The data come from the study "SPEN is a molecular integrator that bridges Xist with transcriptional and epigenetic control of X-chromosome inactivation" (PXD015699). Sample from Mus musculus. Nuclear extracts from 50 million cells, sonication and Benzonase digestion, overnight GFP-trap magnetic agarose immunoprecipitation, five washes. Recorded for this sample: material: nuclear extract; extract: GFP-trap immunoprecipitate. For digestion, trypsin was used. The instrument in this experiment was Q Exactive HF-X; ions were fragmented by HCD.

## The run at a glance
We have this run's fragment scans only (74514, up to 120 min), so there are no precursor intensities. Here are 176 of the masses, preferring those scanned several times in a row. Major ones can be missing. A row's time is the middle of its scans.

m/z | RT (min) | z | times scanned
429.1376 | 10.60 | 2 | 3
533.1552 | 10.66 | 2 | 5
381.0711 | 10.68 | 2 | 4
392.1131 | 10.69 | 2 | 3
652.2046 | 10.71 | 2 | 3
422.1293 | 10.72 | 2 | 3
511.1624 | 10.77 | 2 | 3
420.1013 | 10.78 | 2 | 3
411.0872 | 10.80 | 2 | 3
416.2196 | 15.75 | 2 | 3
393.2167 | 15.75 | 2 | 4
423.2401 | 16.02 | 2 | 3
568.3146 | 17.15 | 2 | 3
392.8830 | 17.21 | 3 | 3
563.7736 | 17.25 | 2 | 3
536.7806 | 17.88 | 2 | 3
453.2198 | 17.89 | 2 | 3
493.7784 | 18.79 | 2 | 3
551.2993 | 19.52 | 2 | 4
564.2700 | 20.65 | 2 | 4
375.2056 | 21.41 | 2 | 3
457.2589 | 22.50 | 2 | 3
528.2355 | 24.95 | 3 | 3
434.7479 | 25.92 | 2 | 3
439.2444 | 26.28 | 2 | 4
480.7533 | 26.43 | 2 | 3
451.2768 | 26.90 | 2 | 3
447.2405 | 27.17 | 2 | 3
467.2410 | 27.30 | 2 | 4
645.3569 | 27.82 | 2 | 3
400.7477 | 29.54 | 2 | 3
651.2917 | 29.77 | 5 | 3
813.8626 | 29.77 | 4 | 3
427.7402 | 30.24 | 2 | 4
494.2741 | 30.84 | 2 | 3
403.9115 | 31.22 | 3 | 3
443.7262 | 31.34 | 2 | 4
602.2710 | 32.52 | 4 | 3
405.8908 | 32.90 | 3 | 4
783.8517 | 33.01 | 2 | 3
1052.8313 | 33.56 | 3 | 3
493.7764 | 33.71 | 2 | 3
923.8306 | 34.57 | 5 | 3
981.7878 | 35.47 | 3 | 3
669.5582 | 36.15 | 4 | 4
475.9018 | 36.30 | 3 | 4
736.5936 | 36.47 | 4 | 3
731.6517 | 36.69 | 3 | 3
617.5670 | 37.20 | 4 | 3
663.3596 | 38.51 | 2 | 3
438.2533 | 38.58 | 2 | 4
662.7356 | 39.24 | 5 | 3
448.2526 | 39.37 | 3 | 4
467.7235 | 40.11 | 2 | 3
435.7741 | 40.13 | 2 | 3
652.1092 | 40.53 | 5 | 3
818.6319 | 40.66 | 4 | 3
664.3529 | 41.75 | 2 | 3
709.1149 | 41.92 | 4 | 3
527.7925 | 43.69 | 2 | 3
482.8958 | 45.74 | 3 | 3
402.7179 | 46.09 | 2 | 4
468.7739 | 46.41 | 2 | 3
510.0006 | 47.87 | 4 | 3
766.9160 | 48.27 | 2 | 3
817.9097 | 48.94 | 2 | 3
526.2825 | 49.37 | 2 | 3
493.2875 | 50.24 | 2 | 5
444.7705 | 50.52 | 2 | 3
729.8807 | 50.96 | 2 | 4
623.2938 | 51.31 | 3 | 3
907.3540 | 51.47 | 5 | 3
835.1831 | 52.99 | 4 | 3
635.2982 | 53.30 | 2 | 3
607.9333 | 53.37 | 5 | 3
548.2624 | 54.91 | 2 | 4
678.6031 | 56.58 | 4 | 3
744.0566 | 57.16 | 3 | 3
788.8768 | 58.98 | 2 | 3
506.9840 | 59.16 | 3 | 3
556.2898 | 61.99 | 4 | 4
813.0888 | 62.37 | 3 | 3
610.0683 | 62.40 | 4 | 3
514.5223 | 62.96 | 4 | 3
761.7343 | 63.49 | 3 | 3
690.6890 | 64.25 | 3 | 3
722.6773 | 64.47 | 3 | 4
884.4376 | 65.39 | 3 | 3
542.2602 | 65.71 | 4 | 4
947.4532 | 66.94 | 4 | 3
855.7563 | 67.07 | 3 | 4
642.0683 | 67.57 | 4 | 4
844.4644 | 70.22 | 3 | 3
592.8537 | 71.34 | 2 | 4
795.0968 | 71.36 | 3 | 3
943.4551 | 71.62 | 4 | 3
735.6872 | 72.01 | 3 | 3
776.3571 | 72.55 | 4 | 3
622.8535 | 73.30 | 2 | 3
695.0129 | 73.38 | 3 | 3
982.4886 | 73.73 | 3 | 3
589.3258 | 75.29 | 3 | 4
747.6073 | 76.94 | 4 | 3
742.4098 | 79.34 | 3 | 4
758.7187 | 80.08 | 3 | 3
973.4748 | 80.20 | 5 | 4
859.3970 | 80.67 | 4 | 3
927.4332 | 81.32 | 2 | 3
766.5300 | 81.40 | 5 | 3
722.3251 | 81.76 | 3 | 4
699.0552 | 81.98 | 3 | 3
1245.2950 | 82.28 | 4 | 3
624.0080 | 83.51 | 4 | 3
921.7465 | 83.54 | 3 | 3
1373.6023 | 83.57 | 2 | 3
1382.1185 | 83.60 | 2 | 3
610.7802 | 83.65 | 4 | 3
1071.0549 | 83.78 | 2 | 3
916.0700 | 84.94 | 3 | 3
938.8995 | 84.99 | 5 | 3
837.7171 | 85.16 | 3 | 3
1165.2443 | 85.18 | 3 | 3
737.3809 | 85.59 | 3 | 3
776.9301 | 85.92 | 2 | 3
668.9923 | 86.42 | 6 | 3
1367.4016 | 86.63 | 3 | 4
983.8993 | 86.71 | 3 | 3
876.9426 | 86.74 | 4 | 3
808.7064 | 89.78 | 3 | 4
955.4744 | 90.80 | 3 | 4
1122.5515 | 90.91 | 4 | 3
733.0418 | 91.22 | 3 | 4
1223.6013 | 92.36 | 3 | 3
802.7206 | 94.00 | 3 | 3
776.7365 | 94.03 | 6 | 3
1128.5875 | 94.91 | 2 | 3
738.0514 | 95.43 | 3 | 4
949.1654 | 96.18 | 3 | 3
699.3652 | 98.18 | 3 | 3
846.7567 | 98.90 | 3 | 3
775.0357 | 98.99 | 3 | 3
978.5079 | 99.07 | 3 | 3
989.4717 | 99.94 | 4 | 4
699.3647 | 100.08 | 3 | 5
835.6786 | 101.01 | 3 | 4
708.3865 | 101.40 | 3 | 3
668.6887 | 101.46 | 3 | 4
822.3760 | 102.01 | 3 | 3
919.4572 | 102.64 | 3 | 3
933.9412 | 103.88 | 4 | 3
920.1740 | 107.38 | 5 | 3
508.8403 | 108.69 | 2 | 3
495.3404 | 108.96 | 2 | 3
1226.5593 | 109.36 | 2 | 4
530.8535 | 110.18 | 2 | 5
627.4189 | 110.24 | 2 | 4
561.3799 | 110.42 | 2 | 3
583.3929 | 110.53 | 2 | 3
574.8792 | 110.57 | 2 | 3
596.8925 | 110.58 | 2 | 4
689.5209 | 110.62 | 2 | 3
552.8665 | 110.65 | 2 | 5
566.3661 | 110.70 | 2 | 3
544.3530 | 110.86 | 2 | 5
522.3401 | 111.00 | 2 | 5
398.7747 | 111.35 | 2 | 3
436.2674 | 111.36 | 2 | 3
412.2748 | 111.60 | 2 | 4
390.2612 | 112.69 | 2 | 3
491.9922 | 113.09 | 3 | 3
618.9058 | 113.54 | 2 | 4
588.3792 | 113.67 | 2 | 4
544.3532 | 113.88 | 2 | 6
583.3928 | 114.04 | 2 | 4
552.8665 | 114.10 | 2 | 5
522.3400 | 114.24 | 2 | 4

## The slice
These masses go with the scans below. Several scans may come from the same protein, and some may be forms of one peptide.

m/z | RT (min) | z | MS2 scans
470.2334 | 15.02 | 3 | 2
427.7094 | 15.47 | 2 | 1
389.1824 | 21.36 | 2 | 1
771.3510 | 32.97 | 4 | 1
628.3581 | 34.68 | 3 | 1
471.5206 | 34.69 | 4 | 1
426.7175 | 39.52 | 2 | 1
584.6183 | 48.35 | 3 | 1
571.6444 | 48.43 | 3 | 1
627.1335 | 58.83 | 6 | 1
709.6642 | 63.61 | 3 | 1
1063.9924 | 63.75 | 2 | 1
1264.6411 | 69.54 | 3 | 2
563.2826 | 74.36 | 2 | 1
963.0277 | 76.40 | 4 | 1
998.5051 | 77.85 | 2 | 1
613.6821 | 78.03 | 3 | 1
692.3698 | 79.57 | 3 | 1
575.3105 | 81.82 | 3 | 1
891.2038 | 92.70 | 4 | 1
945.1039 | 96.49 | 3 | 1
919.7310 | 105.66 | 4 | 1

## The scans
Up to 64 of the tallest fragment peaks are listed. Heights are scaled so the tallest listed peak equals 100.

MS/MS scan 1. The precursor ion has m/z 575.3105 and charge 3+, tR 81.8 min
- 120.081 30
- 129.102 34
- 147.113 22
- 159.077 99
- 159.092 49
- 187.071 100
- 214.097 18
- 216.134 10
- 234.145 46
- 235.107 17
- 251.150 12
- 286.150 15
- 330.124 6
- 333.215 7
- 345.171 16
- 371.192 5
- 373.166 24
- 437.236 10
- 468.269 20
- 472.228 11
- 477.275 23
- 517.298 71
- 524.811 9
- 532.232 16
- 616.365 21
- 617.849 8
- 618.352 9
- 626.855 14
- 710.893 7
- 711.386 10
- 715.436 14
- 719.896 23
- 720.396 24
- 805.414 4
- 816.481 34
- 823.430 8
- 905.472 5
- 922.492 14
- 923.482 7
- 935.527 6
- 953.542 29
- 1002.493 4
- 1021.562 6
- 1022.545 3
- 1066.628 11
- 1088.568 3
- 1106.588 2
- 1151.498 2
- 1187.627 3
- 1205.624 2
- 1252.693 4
Assignments: 187.071 b2; 159.077 a2; 517.298 y5; 159.092 immonium W; 234.145 y2; 816.481 y8; 129.102 y1-18; 953.542 y9; 373.166 int WW; 720.396 y12(2+) M+1; 719.896 y12(2+); 477.275 y9(2+); 147.113 y1; 616.365 y6; 468.269 y9-18(2+); 345.171 int WW-28; 715.436 y7; 626.855 y11(2+); 251.150 int LH; 1066.628 y10; 711.386 y12-17(2+); 216.134 y2-18; 524.811 y10-18(2+); 618.352 y11-18(2+) M+1; 617.849 y11-18(2+); 333.215 y3; 710.893 y12-18(2+); 935.527 y9-18; 371.192 int PSVS; 1252.693 y11
Top hit: DAVWWLHTVVPSVSK
Match confidence: 0.99
Protein: Integrator complex subunit 1 (Ints1, Q6P4S8)

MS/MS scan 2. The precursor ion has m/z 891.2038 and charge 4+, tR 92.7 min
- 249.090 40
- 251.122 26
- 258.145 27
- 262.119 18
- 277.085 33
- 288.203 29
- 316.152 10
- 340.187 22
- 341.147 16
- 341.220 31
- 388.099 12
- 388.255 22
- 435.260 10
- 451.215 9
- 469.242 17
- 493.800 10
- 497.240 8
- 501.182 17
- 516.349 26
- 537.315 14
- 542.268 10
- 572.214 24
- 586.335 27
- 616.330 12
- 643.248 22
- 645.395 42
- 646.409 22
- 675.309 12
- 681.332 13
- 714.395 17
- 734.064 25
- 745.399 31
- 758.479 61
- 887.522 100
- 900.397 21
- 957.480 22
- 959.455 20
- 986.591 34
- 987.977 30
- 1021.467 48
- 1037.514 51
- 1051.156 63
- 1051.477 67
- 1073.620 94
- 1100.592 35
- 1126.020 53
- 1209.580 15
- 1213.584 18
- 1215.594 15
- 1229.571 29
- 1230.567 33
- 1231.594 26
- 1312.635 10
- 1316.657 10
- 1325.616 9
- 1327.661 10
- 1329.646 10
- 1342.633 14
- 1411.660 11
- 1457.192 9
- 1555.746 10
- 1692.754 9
Assignments: none made
Top hit: unassigned

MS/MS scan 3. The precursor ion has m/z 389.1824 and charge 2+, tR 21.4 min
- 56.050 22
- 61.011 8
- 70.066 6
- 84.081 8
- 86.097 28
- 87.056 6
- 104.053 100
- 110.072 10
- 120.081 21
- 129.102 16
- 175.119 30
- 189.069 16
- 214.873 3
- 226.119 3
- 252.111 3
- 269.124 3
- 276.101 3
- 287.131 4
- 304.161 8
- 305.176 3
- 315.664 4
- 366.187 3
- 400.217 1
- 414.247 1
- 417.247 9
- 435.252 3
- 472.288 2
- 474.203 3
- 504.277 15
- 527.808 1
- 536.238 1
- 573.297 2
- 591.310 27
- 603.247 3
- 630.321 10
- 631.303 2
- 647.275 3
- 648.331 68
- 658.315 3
Assignments: 104.053 immonium M; 175.119 y1; 86.097 immonium L/I; 504.277 y4; 630.321 y6; 417.247 y3; 304.161 y2; 287.131 y2-17; 315.664 y6(2+); 603.247 b6; 474.203 b5; 573.297 y5; 400.217 y3-17
Top hit: M[Oxidation]GS[Dehydrated]SIER
Match confidence: 0.90
Protein: Heterogeneous nuclear ribonucleoprotein M (Hnrnpm, Q9D0E1)

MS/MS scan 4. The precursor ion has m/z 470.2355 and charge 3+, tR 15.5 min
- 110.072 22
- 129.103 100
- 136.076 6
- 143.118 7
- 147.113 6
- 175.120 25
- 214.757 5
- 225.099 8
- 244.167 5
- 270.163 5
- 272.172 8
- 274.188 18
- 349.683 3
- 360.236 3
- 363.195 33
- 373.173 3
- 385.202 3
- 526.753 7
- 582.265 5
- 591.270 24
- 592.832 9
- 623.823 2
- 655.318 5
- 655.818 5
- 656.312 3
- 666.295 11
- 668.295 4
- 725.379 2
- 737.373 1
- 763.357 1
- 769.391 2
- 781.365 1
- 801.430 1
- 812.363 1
Assignments: 363.195 y6(2+); 175.120 y1; 591.270 y10(2+); 110.072 immonium H; 526.753 y9(2+); 655.818 y11(2+) M+1; 582.265 y10-18(2+); 655.318 y11(2+); 270.163 y4(2+); 373.173 int KED; 725.379 y6
Top hit: VKEDPDGEHARR
Match confidence: 0.95
Protein: Heterogeneous nuclear ribonucleoprotein M (Hnrnpm, Q9D0E1)

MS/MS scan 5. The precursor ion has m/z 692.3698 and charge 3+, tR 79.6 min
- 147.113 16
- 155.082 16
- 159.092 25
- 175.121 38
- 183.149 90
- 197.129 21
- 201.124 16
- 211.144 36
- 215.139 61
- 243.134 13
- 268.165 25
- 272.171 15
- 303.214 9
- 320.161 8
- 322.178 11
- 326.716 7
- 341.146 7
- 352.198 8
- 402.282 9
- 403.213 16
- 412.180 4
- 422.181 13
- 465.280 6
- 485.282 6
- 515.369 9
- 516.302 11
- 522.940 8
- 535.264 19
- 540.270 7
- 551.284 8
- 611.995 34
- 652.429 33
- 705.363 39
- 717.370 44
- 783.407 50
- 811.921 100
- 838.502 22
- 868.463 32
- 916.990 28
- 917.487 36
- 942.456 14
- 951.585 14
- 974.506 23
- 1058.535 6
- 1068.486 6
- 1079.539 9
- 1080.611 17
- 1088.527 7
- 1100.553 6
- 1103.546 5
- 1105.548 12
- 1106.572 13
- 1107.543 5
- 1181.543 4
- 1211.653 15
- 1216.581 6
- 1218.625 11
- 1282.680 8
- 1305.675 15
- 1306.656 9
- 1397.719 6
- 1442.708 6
Assignments: 811.921 y15(2+); 183.149 int LP-28; 215.139 a2; 783.407 y14(2+); 175.121 y1; 917.487 y17(2+) M+1; 211.144 int LP; 652.429 y5; 868.463 y16(2+); 916.990 y17(2+); 268.165 int PLG; 838.502 y7; 1080.611 y9; 155.082 int GP; 1211.653 y10; 951.585 y8; 243.134 b2; 322.178 b3-18; 303.214 y2; 402.282 y3; 515.369 y4; 551.284 int PLGPAD; 1282.680 y11; 326.716 y5(2+); 341.146 int GPAD; 1397.719 y12
Top hit: ELPLGPADAMELADHLVKR
Match confidence: 0.99
Protein: Integrator complex subunit 1 (Ints1, Q6P4S8)

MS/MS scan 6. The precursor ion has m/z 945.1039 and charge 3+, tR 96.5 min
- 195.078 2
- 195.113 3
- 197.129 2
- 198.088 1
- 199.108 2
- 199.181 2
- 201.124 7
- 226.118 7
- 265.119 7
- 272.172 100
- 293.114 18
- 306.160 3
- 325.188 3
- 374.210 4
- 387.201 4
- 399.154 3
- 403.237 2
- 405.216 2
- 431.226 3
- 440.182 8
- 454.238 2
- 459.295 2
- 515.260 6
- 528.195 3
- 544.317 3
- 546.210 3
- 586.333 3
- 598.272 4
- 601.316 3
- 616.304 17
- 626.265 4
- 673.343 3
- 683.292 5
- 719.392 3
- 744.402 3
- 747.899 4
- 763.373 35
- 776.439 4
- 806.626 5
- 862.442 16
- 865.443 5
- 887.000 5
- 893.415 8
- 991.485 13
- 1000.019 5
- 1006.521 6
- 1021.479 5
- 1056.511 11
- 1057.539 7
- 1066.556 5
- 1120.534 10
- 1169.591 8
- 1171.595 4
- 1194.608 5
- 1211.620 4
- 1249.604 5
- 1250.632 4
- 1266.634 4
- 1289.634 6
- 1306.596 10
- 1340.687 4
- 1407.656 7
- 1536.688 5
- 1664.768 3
Assignments: 272.172 y2; 763.373 y6; 293.114 b2; 616.304 y5; 862.442 y7; 991.485 y8; 1120.534 y9; 1306.596 y11; 440.182 b3; 893.415 b7; 265.119 a2; 1407.656 y12; 515.260 y4; 683.292 b5; 1536.688 y13; 598.272 a4; 387.201 y3; 626.265 b4; 374.210 int PLY; 1664.768 y14; 405.216 int YIQ
Top hit: YEFWGPLYIQETGEEEVFTQDPR
Match confidence: 0.99
Protein: Zinc finger and SCAN domain-containing protein 21 (Zscan21, Q07231)

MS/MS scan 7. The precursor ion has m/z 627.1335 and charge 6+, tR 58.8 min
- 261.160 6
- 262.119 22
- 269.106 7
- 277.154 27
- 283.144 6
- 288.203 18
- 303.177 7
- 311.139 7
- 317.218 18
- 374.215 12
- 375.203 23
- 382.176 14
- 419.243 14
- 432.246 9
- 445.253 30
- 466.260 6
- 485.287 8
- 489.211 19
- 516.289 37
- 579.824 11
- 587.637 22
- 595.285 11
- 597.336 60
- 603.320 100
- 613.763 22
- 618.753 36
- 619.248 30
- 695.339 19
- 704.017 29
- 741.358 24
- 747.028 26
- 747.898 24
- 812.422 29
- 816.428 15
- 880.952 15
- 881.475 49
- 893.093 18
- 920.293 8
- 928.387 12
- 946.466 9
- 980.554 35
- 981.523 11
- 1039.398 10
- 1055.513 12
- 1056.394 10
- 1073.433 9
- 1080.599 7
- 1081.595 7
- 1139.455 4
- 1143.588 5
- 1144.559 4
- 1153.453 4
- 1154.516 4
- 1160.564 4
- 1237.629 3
Assignments: none made
Top hit: not identified

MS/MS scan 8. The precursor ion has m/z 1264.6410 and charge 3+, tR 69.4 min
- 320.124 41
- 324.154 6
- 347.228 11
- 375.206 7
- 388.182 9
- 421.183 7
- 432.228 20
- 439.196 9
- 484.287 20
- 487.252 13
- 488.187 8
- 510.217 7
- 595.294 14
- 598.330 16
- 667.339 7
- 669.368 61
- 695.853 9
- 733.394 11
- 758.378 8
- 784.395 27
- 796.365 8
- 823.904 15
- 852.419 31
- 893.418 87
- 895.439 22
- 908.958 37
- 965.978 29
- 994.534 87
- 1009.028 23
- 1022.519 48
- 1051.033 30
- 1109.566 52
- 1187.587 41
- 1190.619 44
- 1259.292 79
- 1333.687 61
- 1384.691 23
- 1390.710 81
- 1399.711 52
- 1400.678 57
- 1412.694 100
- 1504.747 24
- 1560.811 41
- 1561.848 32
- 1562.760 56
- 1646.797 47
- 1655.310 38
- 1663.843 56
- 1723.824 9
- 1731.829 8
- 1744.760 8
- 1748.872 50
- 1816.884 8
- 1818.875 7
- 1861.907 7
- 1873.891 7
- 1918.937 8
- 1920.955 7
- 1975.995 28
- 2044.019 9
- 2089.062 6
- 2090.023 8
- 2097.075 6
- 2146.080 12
Assignments: 1412.694 b12; 994.534 y9; 1390.710 y14; 669.368 y6; 1333.687 y13; 1399.711 b28(2+); 1748.872 y18; 1022.519 b19(2+); 1646.797 b14; 1190.619 y25(2+); 320.124 b3; 1560.811 y16; 908.958 b16(2+); 852.419 b15(2+); 1051.033 b20(2+); 965.978 b18(2+); 1975.995 y21; 784.395 y7; 1504.747 b30(2+); 1384.691 a12; 484.287 y4; 598.330 y5; 823.904 b14(2+); 2146.080 y23; 347.228 y3; 695.853 y14(2+); 2044.019 b19; 1731.829 y18-17; 1816.884 b16; 667.339 y13(2+); 324.154 int PPE; 2089.062 y22
Top hit: GDFFPPERPQQLPHGLGGIGMGLGPGGQPIDANHLSK
Match confidence: 0.90
Protein: Heterogeneous nuclear ribonucleoprotein M (Hnrnpm, Q9D0E1)

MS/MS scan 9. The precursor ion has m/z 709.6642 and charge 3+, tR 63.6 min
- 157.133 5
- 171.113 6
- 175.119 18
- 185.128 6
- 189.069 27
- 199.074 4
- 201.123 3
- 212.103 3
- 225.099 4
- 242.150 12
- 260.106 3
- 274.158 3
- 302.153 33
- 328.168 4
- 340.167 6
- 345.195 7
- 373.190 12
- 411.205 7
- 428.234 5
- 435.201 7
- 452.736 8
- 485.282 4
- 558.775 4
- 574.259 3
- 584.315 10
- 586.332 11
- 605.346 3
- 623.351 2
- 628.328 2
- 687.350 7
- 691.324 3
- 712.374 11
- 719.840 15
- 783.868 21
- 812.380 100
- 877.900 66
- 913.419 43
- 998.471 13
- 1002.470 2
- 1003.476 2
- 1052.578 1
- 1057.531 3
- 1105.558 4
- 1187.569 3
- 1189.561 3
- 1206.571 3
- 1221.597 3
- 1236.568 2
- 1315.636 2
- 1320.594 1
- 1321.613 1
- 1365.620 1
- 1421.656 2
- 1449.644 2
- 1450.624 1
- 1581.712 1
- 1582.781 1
Assignments: 812.380 y16(2+); 877.900 y17(2+); 913.419 y18(2+); 302.153 b3; 189.069 b2; 783.868 y15(2+); 175.119 y1; 719.840 y13(2+); 998.471 y20(2+); 373.190 b4; 242.150 int GLA; 452.736 y7(2+); 345.195 a4; 435.201 y3; 171.113 int GL; 185.128 int LA; 157.133 int LA-28; 260.106 int AMG; 274.158 a3; 691.324 y12(2+); 1003.476 y8-17 M+1; 1236.568 y10-17; 1002.470 y8-17; 1421.656 y13-17
Top hit: MGLAMGGAGGASFDRAIEMER
Match confidence: 0.99
Protein: Heterogeneous nuclear ribonucleoprotein M (Hnrnpm, Q9D0E1)

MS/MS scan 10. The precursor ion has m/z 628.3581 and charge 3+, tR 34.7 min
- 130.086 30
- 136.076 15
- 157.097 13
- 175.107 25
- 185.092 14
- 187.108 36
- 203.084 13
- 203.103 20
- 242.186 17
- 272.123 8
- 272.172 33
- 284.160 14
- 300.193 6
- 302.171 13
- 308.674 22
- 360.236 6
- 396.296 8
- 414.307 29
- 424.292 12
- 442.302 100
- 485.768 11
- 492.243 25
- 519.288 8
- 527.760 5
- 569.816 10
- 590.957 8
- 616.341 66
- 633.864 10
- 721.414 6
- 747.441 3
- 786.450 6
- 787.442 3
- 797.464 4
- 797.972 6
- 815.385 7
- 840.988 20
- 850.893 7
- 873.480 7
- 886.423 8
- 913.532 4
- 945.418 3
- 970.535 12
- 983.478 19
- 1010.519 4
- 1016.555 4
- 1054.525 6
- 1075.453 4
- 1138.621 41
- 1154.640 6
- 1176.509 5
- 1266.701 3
Assignments: 616.341 y5; 1138.621 y11; 130.086 y1-17; 175.107 a2; 308.674 y5(2+); 203.103 b2; 840.988 y16(2+); 242.186 int LK; 284.160 int STL-18; 185.092 b2-18; 302.171 int STL; 970.535 y9; 485.768 y9(2+); 633.864 y12(2+); 569.816 y11(2+); 272.123 b3-18; 519.288 y4; 873.480 y8; 786.450 y7; 1154.640 b12; 797.972 y15(2+) M+1; 797.464 y15(2+); 913.532 b9; 1266.701 y12
Top hit: TTSTLLKPAPSGLPSERK
Match confidence: 0.99
Protein: Integrator complex subunit 1 (Ints1, Q6P4S8)

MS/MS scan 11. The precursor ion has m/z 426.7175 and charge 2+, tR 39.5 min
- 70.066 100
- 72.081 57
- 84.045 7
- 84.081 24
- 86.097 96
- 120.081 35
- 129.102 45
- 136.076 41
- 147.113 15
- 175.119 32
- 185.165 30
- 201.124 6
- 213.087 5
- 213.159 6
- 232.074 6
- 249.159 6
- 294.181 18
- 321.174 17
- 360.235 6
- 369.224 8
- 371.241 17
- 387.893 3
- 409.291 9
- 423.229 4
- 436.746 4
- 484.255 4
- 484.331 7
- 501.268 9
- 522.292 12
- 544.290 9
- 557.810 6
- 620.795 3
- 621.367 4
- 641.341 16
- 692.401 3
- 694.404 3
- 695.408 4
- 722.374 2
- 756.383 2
Assignments: 72.081 immonium V; 129.102 y1-18; 120.081 immonium F; 84.081 immonium K-17; 294.181 y2; 147.113 y1; 522.292 y4; 84.045 immonium E-18; 232.074 b3; 423.229 y3; 621.367 y5; 692.401 y6
Top hit: GCAVVEFK
Match confidence: 0.99
Protein: Heterogeneous nuclear ribonucleoprotein M (Hnrnpm, Q9D0E1)

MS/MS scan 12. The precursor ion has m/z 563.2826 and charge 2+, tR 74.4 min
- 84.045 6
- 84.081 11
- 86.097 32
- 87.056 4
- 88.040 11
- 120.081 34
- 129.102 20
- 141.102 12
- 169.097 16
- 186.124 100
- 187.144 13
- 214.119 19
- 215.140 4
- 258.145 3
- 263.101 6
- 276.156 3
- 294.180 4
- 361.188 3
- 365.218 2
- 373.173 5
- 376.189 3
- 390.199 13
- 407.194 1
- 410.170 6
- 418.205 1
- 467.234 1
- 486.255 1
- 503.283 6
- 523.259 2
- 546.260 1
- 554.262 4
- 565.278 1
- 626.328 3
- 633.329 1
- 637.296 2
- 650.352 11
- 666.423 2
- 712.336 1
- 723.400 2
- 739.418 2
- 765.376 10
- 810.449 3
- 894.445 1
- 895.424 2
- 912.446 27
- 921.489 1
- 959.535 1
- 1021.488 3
Assignments: 186.124 a2; 120.081 immonium F; 86.097 immonium L/I; 912.446 y7; 129.102 y1-18; 214.119 b2; 390.199 y3; 650.352 y5; 84.081 immonium K-17; 88.040 immonium D; 765.376 y6; 410.170 int FDF; 84.045 immonium E-18; 503.283 y4; 263.101 int FD; 373.173 y3-17; 87.056 a1; 276.156 y2; 258.145 y2-18; 361.188 b3; 376.189 int DFL; 895.424 y7-17; 523.259 int FDFL; 633.329 y5-17; 894.445 y7-18; 486.255 y4-17
Top hit: NVFDFLNEK
Match confidence: 0.99
Protein: Zinc finger CCCH-type with G patch domain-containing protein (Zgpat, Q8VDM1)

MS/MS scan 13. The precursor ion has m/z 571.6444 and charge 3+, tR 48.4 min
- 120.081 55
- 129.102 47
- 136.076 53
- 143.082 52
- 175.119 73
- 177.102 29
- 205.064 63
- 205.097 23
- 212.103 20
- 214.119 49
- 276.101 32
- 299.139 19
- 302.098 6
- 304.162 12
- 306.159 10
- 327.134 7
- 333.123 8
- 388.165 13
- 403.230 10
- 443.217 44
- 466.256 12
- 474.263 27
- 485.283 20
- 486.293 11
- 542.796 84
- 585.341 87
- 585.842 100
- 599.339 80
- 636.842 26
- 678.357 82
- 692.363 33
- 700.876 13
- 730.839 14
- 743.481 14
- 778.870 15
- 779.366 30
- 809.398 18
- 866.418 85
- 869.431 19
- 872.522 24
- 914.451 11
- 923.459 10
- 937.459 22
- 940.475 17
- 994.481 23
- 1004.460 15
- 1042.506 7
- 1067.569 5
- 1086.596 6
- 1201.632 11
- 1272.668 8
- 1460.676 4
Assignments: 175.119 y1; 143.082 b2; 214.119 b3; 443.217 int DVEV; 692.363 y12-17(2+); 636.842 y11(2+); 872.522 y7; 743.481 y6; 700.876 y12(2+); 304.162 y2; 486.293 y8(2+); 1201.632 y10; 403.230 y3; 1272.668 y11; 302.098 int ADD
Top hit: AAAVQADDVEVLKVER
Match confidence: 0.99
Protein: Integrator complex subunit 1 (Ints1, Q6P4S8)
Probable second peptide in the scan: M[Oxidation]GAGMGFGLER/2 at m/z 571.26, with 205.064 b2; 276.101 b3; 333.123 b4; 678.357 y6; 809.398 y7; 866.418 y8; 937.459 y9; 994.481 y10

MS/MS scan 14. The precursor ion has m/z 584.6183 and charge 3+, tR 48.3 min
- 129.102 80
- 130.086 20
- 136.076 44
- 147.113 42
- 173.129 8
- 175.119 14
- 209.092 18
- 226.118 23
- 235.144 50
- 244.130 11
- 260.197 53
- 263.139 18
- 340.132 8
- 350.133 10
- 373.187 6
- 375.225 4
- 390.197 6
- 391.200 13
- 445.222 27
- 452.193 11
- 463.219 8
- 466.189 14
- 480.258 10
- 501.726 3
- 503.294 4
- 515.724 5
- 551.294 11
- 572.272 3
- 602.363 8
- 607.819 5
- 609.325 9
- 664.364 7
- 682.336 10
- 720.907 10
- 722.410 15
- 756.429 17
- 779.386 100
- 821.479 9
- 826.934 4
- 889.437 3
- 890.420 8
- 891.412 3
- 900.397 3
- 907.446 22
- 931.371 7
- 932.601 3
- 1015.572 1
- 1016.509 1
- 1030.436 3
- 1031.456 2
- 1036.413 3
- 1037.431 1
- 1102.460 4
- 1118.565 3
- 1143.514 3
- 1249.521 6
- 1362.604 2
Assignments: 129.102 y1-18; 260.197 y2; 136.076 immonium Y; 147.113 y1; 226.118 b2-18; 130.086 y1-17; 722.410 y6; 466.189 b8(2+); 391.200 b3; 244.130 b2; 350.133 int YAD; 609.325 y5; 821.479 y7; 463.219 int LYAD; 931.371 b8; 373.187 b3-18; 515.724 b9(2+); 375.225 y3; 1030.436 b9; 1118.565 y10; 1143.514 b10; 572.272 b10(2+); 1015.572 y9
Top hit: DKFNECGHVLYADIK
Match confidence: 0.99
Protein: Heterogeneous nuclear ribonucleoprotein M (Hnrnpm, Q9D0E1)
Probable second peptide in the scan: YVQPMASFAR/2 at m/z 585.29, with 175.119 y1; 263.139 b2; 480.258 y4; 551.294 y5; 682.336 y6; 779.386 y7; 907.446 y8

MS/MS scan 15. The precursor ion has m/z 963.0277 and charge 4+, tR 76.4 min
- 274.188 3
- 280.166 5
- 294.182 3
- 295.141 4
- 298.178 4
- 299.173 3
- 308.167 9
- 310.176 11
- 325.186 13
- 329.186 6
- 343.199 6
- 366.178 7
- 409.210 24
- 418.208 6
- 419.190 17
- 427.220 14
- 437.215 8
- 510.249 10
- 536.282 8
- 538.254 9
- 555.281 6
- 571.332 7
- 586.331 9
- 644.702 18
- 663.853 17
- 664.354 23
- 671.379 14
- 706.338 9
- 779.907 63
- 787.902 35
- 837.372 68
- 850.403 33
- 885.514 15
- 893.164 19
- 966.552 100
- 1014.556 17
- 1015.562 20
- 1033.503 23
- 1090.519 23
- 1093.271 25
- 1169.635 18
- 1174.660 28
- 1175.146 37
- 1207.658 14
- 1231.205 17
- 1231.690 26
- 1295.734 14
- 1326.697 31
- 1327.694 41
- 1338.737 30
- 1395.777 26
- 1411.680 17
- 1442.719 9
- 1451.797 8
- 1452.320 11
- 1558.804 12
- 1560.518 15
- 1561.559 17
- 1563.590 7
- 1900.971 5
Assignments: 966.552 y17(2+); 1338.737 y24(2+); 1174.660 y21(2+); 1015.562 y18-17(2+); 644.702 y17(3+); 1169.635 y32(3+); 1231.205 y22(2+); 427.220 b4-17; 325.186 b3-18; 1558.804 b29-18(2+); 1451.797 y26(2+); 555.281 b5-18; 329.186 int LSQ; 343.199 b3; 1900.971 b18-17
Top hit: QTITESSSLLLSQLTSLDPQGPPRRPPPHILDQVK
Match confidence: 0.60
Protein: Integrator complex subunit 1 (Ints1, Q6P4S8), if the peptide is right

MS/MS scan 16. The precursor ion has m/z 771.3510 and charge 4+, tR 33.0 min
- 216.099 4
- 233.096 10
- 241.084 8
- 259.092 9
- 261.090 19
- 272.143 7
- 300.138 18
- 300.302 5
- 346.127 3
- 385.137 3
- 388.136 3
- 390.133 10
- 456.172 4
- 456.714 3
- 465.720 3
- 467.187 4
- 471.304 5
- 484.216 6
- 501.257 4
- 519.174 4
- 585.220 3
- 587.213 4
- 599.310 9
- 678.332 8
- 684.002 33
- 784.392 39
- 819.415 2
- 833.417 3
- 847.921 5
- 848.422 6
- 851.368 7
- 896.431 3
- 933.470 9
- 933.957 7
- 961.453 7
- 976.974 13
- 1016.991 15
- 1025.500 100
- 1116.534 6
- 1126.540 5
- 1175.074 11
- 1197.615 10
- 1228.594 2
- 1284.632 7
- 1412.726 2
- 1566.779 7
Assignments: 1025.500 y20(2+); 684.002 y20(3+); 261.090 b2; 300.138 int PCV; 1016.991 y20-17(2+); 976.974 y19(2+); 1175.074 y23(2+); 233.096 a2; 390.133 b3; 259.092 int EE; 933.470 y18(2+); 241.084 int EE-18; 1566.779 y14; 484.216 int PSGNGA; 848.422 y16(2+) M+1; 1126.540 y22(2+); 847.921 y16(2+); 501.257 y8(2+); 519.174 b4; 216.099 int SGA; 388.136 int EEE; 346.127 int EES; 896.431 y17-17(2+); 819.415 y15(2+); 1412.726 y12
Top hit: MEEESGAPCVPSGNGAPGPKGEERPTQNEK
Match confidence: 0.90
Protein: Heterogeneous nuclear ribonucleoprotein M (Hnrnpm, Q9D0E1)

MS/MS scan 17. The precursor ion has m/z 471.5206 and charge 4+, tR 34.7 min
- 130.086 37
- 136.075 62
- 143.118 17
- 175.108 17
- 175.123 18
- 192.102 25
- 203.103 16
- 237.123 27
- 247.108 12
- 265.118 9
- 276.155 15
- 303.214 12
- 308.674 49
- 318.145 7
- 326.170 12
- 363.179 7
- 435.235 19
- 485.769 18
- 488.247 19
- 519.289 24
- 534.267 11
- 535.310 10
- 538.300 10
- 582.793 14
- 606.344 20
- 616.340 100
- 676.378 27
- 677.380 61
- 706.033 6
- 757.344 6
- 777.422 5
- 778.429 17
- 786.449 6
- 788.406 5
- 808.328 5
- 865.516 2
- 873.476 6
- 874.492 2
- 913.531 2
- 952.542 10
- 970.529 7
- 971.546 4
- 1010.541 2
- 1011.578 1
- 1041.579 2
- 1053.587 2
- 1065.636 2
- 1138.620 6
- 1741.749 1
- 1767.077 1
The same neutral mass as scan 10, at another charge and at about the same time. Shared peaks include scan 10's y4, y5, y5(2+), y7, y8, y9, y9(2+) and y11.
Assignments: 616.340 y5; 308.674 y5(2+); 130.086 y1-17; 519.289 y4; 485.769 y9(2+); 175.108 a2; 203.103 b2; 303.214 y2; 970.529 y9; 786.449 y7; 873.476 y8; 1138.620 y11; 913.531 b9
Top hit: TTSTLLKPAPSGLPSERK
Match confidence: 0.99
Protein: Integrator complex subunit 1 (Ints1, Q6P4S8)

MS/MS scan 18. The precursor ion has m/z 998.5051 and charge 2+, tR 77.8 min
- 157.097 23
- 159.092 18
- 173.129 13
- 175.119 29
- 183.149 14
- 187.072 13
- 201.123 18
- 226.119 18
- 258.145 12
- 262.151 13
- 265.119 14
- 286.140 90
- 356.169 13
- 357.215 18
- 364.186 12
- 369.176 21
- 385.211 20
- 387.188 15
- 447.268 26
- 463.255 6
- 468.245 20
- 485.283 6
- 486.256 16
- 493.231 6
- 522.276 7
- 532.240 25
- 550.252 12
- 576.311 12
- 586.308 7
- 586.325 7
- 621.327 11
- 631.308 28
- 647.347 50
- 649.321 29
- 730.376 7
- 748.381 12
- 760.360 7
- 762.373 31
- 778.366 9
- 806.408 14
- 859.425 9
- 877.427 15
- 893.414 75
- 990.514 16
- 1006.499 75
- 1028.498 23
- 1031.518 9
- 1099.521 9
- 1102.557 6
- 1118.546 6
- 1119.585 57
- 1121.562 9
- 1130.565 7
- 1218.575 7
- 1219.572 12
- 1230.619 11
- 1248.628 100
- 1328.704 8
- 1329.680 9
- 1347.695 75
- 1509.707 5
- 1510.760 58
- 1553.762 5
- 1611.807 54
Assignments: 1248.628 y11; 286.140 b3; 893.414 y8; 1347.695 y12; 1006.499 y9; 1510.760 y13; 1119.585 y10; 1611.807 y14; 647.347 y6; 762.373 y7; 175.119 y1; 649.321 b6; 631.308 b6-18; 447.268 y4; 157.097 b2; 385.211 b4; 468.245 b5-18; 201.123 int VT; 357.215 a4; 486.256 b5; 990.514 b9; 387.188 int GEVT; 877.427 b8; 806.408 y14(2+); 265.119 int TY; 173.129 int VT-28; 262.151 y2; 187.072 int GE; 258.145 a3; 748.381 b7; 364.186 int VTY; 576.311 y5; 1230.619 y11-18; 621.327 a6; 859.425 b8-18; 1329.680 y12-18; 730.376 b7-18; 463.255 int VTYV; 1102.557 y10-17; 493.231 int EVTY
Top hit: VGEVTYVELLMDAEGKSR
Match confidence: 0.99
Protein: Heterogeneous nuclear ribonucleoprotein M (Hnrnpm, Q9D0E1)

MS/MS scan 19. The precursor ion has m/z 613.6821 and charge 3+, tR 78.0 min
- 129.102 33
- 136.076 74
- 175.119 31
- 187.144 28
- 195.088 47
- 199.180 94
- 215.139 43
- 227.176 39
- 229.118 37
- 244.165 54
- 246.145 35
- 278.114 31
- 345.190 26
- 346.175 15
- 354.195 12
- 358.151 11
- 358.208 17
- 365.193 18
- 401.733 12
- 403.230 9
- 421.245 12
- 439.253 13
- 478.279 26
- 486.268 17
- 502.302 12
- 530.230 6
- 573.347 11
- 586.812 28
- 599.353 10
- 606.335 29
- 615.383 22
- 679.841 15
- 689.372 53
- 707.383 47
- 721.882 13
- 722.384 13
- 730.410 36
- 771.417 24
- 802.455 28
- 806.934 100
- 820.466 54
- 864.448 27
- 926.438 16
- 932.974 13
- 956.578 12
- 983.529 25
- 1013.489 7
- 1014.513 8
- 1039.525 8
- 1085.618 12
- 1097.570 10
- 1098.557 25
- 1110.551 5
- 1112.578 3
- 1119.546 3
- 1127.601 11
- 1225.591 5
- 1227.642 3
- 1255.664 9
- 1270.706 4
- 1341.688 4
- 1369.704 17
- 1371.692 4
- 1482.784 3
Assignments: 806.934 y13(2+); 199.180 a2; 244.165 y2; 227.176 b2; 129.102 y1-18; 771.417 y12(2+); 358.208 y3; 486.268 y4; 722.384 y11(2+) M+1; 721.882 y11(2+); 599.353 y5
Top hit: LLAVQRLEMWLQNPK
Match confidence: 0.99
Protein: Integrator complex subunit 1 (Ints1, Q6P4S8)
Probable second peptide in the scan: GHYTIGKEIIDLVLDR/3 at m/z 614.68, with 175.119 y1; 195.088 b2; 358.151 b3; 403.230 y3; 502.302 y4; 615.383 y5; 730.410 y6; 956.578 y8; 1085.618 y9; 1227.642 b11

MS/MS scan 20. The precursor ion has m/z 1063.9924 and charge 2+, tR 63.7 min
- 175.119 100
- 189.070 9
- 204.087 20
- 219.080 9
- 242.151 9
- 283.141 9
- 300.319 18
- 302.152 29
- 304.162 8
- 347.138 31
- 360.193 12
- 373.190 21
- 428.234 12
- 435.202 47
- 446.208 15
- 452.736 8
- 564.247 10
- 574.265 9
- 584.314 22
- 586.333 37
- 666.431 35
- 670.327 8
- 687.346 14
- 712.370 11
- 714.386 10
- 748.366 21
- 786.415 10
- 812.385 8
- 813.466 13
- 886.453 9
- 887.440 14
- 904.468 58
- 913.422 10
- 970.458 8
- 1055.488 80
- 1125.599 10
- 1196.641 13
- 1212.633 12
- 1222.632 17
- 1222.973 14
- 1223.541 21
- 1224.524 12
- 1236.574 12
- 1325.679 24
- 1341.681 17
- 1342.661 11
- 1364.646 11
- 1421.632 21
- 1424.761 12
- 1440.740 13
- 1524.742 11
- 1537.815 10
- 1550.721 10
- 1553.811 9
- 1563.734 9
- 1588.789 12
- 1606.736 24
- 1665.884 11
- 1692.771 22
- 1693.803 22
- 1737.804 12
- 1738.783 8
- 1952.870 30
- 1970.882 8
The same neutral mass as scan 9, in a different charge state and at about the same time. The peaks in common include that scan's b2, b3, b4, y1, y3, y16(2+) and y18(2+).
Assignments: 175.119 y1; 1055.488 prec-17(2+); 904.468 y7; 435.202 y3; 1952.870 b20; 302.152 b3; 1606.736 y16-17; 1692.771 b18; 373.190 b4; 1421.632 y13-17; 748.366 y6; 887.440 y7-17; 1236.574 y10-17; 1364.646 y12-17; 913.422 y18(2+); 564.247 y4; 189.070 b2; 1563.734 b17; 886.453 y7-18; 242.151 int GLA; 304.162 y2; 812.385 y16(2+)
Top hit: MGLAMGGAGGASFDRAIEMER
Match confidence: 0.99
Protein: Heterogeneous nuclear ribonucleoprotein M (Hnrnpm, Q9D0E1)

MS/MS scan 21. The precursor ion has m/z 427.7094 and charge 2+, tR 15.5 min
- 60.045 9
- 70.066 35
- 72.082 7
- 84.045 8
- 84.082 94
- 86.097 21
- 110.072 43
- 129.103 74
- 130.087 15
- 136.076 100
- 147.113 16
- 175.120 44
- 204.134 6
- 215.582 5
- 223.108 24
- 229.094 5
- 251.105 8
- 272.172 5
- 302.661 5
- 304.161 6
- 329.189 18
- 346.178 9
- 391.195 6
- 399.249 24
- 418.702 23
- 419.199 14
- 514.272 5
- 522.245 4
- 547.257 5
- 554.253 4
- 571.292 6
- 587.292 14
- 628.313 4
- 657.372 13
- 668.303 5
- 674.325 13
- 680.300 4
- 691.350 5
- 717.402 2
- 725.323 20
Assignments: 136.076 immonium Y; 175.120 y1; 418.702 prec-18(2+); 419.199 prec-17(2+); 674.325 y6-17; 60.045 immonium S; 346.178 y6(2+); 84.045 immonium E-18; 304.161 y2; 391.195 y3; 691.350 y6; 680.300 b6
Top hit: YGSRSER
Match confidence: 0.50
Also possible: YSGRSER, 0.05
Protein: Zinc finger and SCAN domain-containing protein 21 (Zscan21, Q07231), if the peptide is right

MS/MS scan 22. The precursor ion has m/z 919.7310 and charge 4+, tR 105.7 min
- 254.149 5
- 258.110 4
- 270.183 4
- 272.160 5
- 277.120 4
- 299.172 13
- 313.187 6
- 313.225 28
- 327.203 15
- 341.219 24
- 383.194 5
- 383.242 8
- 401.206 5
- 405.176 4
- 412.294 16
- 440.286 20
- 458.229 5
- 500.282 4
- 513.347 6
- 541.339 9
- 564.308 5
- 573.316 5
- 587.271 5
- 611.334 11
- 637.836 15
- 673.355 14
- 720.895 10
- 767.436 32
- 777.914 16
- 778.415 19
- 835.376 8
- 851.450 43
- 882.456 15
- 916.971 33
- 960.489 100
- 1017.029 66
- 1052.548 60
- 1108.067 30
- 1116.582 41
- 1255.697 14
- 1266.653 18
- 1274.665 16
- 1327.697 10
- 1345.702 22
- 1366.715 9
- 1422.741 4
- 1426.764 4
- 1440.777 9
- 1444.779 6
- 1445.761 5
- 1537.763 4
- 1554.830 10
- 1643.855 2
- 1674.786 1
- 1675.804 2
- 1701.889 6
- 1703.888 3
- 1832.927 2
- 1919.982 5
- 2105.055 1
Assignments: 960.489 y16(2+); 1017.029 y17(2+); 1052.548 y18(2+); 851.450 y14(2+); 1116.582 y19(2+); 916.971 y15(2+); 767.436 y6; 1108.067 y19-17(2+); 313.225 a4; 341.219 b4; 1345.702 b13; 440.286 b5; 778.415 y13(2+) M+1; 1274.665 b12; 412.294 a5; 777.914 y13(2+); 882.456 y7; 1255.697 y10; 299.172 int AVQ; 611.334 y5; 720.895 y12(2+); 1327.697 b13-18; 1554.830 y13; 541.339 b6; 1440.777 y12; 1366.715 y11-17; 383.242 y3; 313.187 int QAI; 1444.779 b14; 1701.889 y14; 254.149 int AIS-18; 272.160 int AIS; 458.229 int EQSI; 401.206 int SIEA; 1919.982 y16; 1426.764 b14-18; 405.176 int FEQ; 270.183 int GIV; 277.120 int FE; 258.110 int EQ; 1832.927 y15; 1643.855 b16; 2105.055 b20-17
Top hit: GIGIVTFEQSIEAVQAISMFNGQLLFDRPMHVK
Match confidence: 0.99
Protein: Heterogeneous nuclear ribonucleoprotein M (Hnrnpm, Q9D0E1)

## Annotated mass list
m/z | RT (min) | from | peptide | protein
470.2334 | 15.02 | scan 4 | VKEDPDGEHARR | Hnrnpm
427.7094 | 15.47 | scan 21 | YGSRSER (uncertain) | Zscan21, if the peptide is right
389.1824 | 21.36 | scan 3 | M[Oxidation]GS[Dehydrated]SIER | Hnrnpm
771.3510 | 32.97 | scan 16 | MEEESGAPCVPSGNGAPGPKGEERPTQNEK | Hnrnpm
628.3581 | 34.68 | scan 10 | TTSTLLKPAPSGLPSERK | Ints1
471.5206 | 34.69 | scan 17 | TTSTLLKPAPSGLPSERK | Ints1
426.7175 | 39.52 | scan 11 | GCAVVEFK | Hnrnpm
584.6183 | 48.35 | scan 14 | DKFNECGHVLYADIK | Hnrnpm
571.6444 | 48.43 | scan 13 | AAAVQADDVEVLKVER | Ints1
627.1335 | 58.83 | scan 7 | unassigned | -
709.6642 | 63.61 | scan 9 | MGLAMGGAGGASFDRAIEMER | Hnrnpm
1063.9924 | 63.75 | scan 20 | MGLAMGGAGGASFDRAIEMER | Hnrnpm
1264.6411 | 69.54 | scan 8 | GDFFPPERPQQLPHGLGGIGMGLGPGGQPIDANHLSK | Hnrnpm
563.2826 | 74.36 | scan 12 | NVFDFLNEK | Zgpat
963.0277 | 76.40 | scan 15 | QTITESSSLLLSQLTSLDPQGPPRRPPPHILDQVK (uncertain) | Ints1, if the peptide is right
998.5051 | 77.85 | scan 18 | VGEVTYVELLMDAEGKSR | Hnrnpm
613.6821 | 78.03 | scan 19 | LLAVQRLEMWLQNPK | Ints1
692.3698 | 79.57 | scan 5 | ELPLGPADAMELADHLVKR | Ints1
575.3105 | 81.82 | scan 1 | DAVWWLHTVVPSVSK | Ints1
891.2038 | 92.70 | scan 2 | unassigned | -
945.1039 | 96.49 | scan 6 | YEFWGPLYIQETGEEEVFTQDPR | Zscan21
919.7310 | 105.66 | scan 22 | GIGIVTFEQSIEAVQAISMFNGQLLFDRPMHVK | Hnrnpm

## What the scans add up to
- Scans 1, 5, 10, 13, 17 and 19: 5 peptides of Integrator complex subunit 1 (Ints1, Q6P4S8). These scans cover residues 41-58, 367-381, 590-604 and 666-700 of its 2195 residues. Scan 15 may belong here too.
- Scans 3, 4, 8, 9, 11, 14, 16, 18, 20 and 22: 9 peptides of Heterogeneous nuclear ribonucleoprotein M (Hnrnpm, Q9D0E1). These scans cover residues 18-47, 94-119, 143-154, 244-276, 285-321, 449-455, 606-626 and 670-684 of its 729 residues.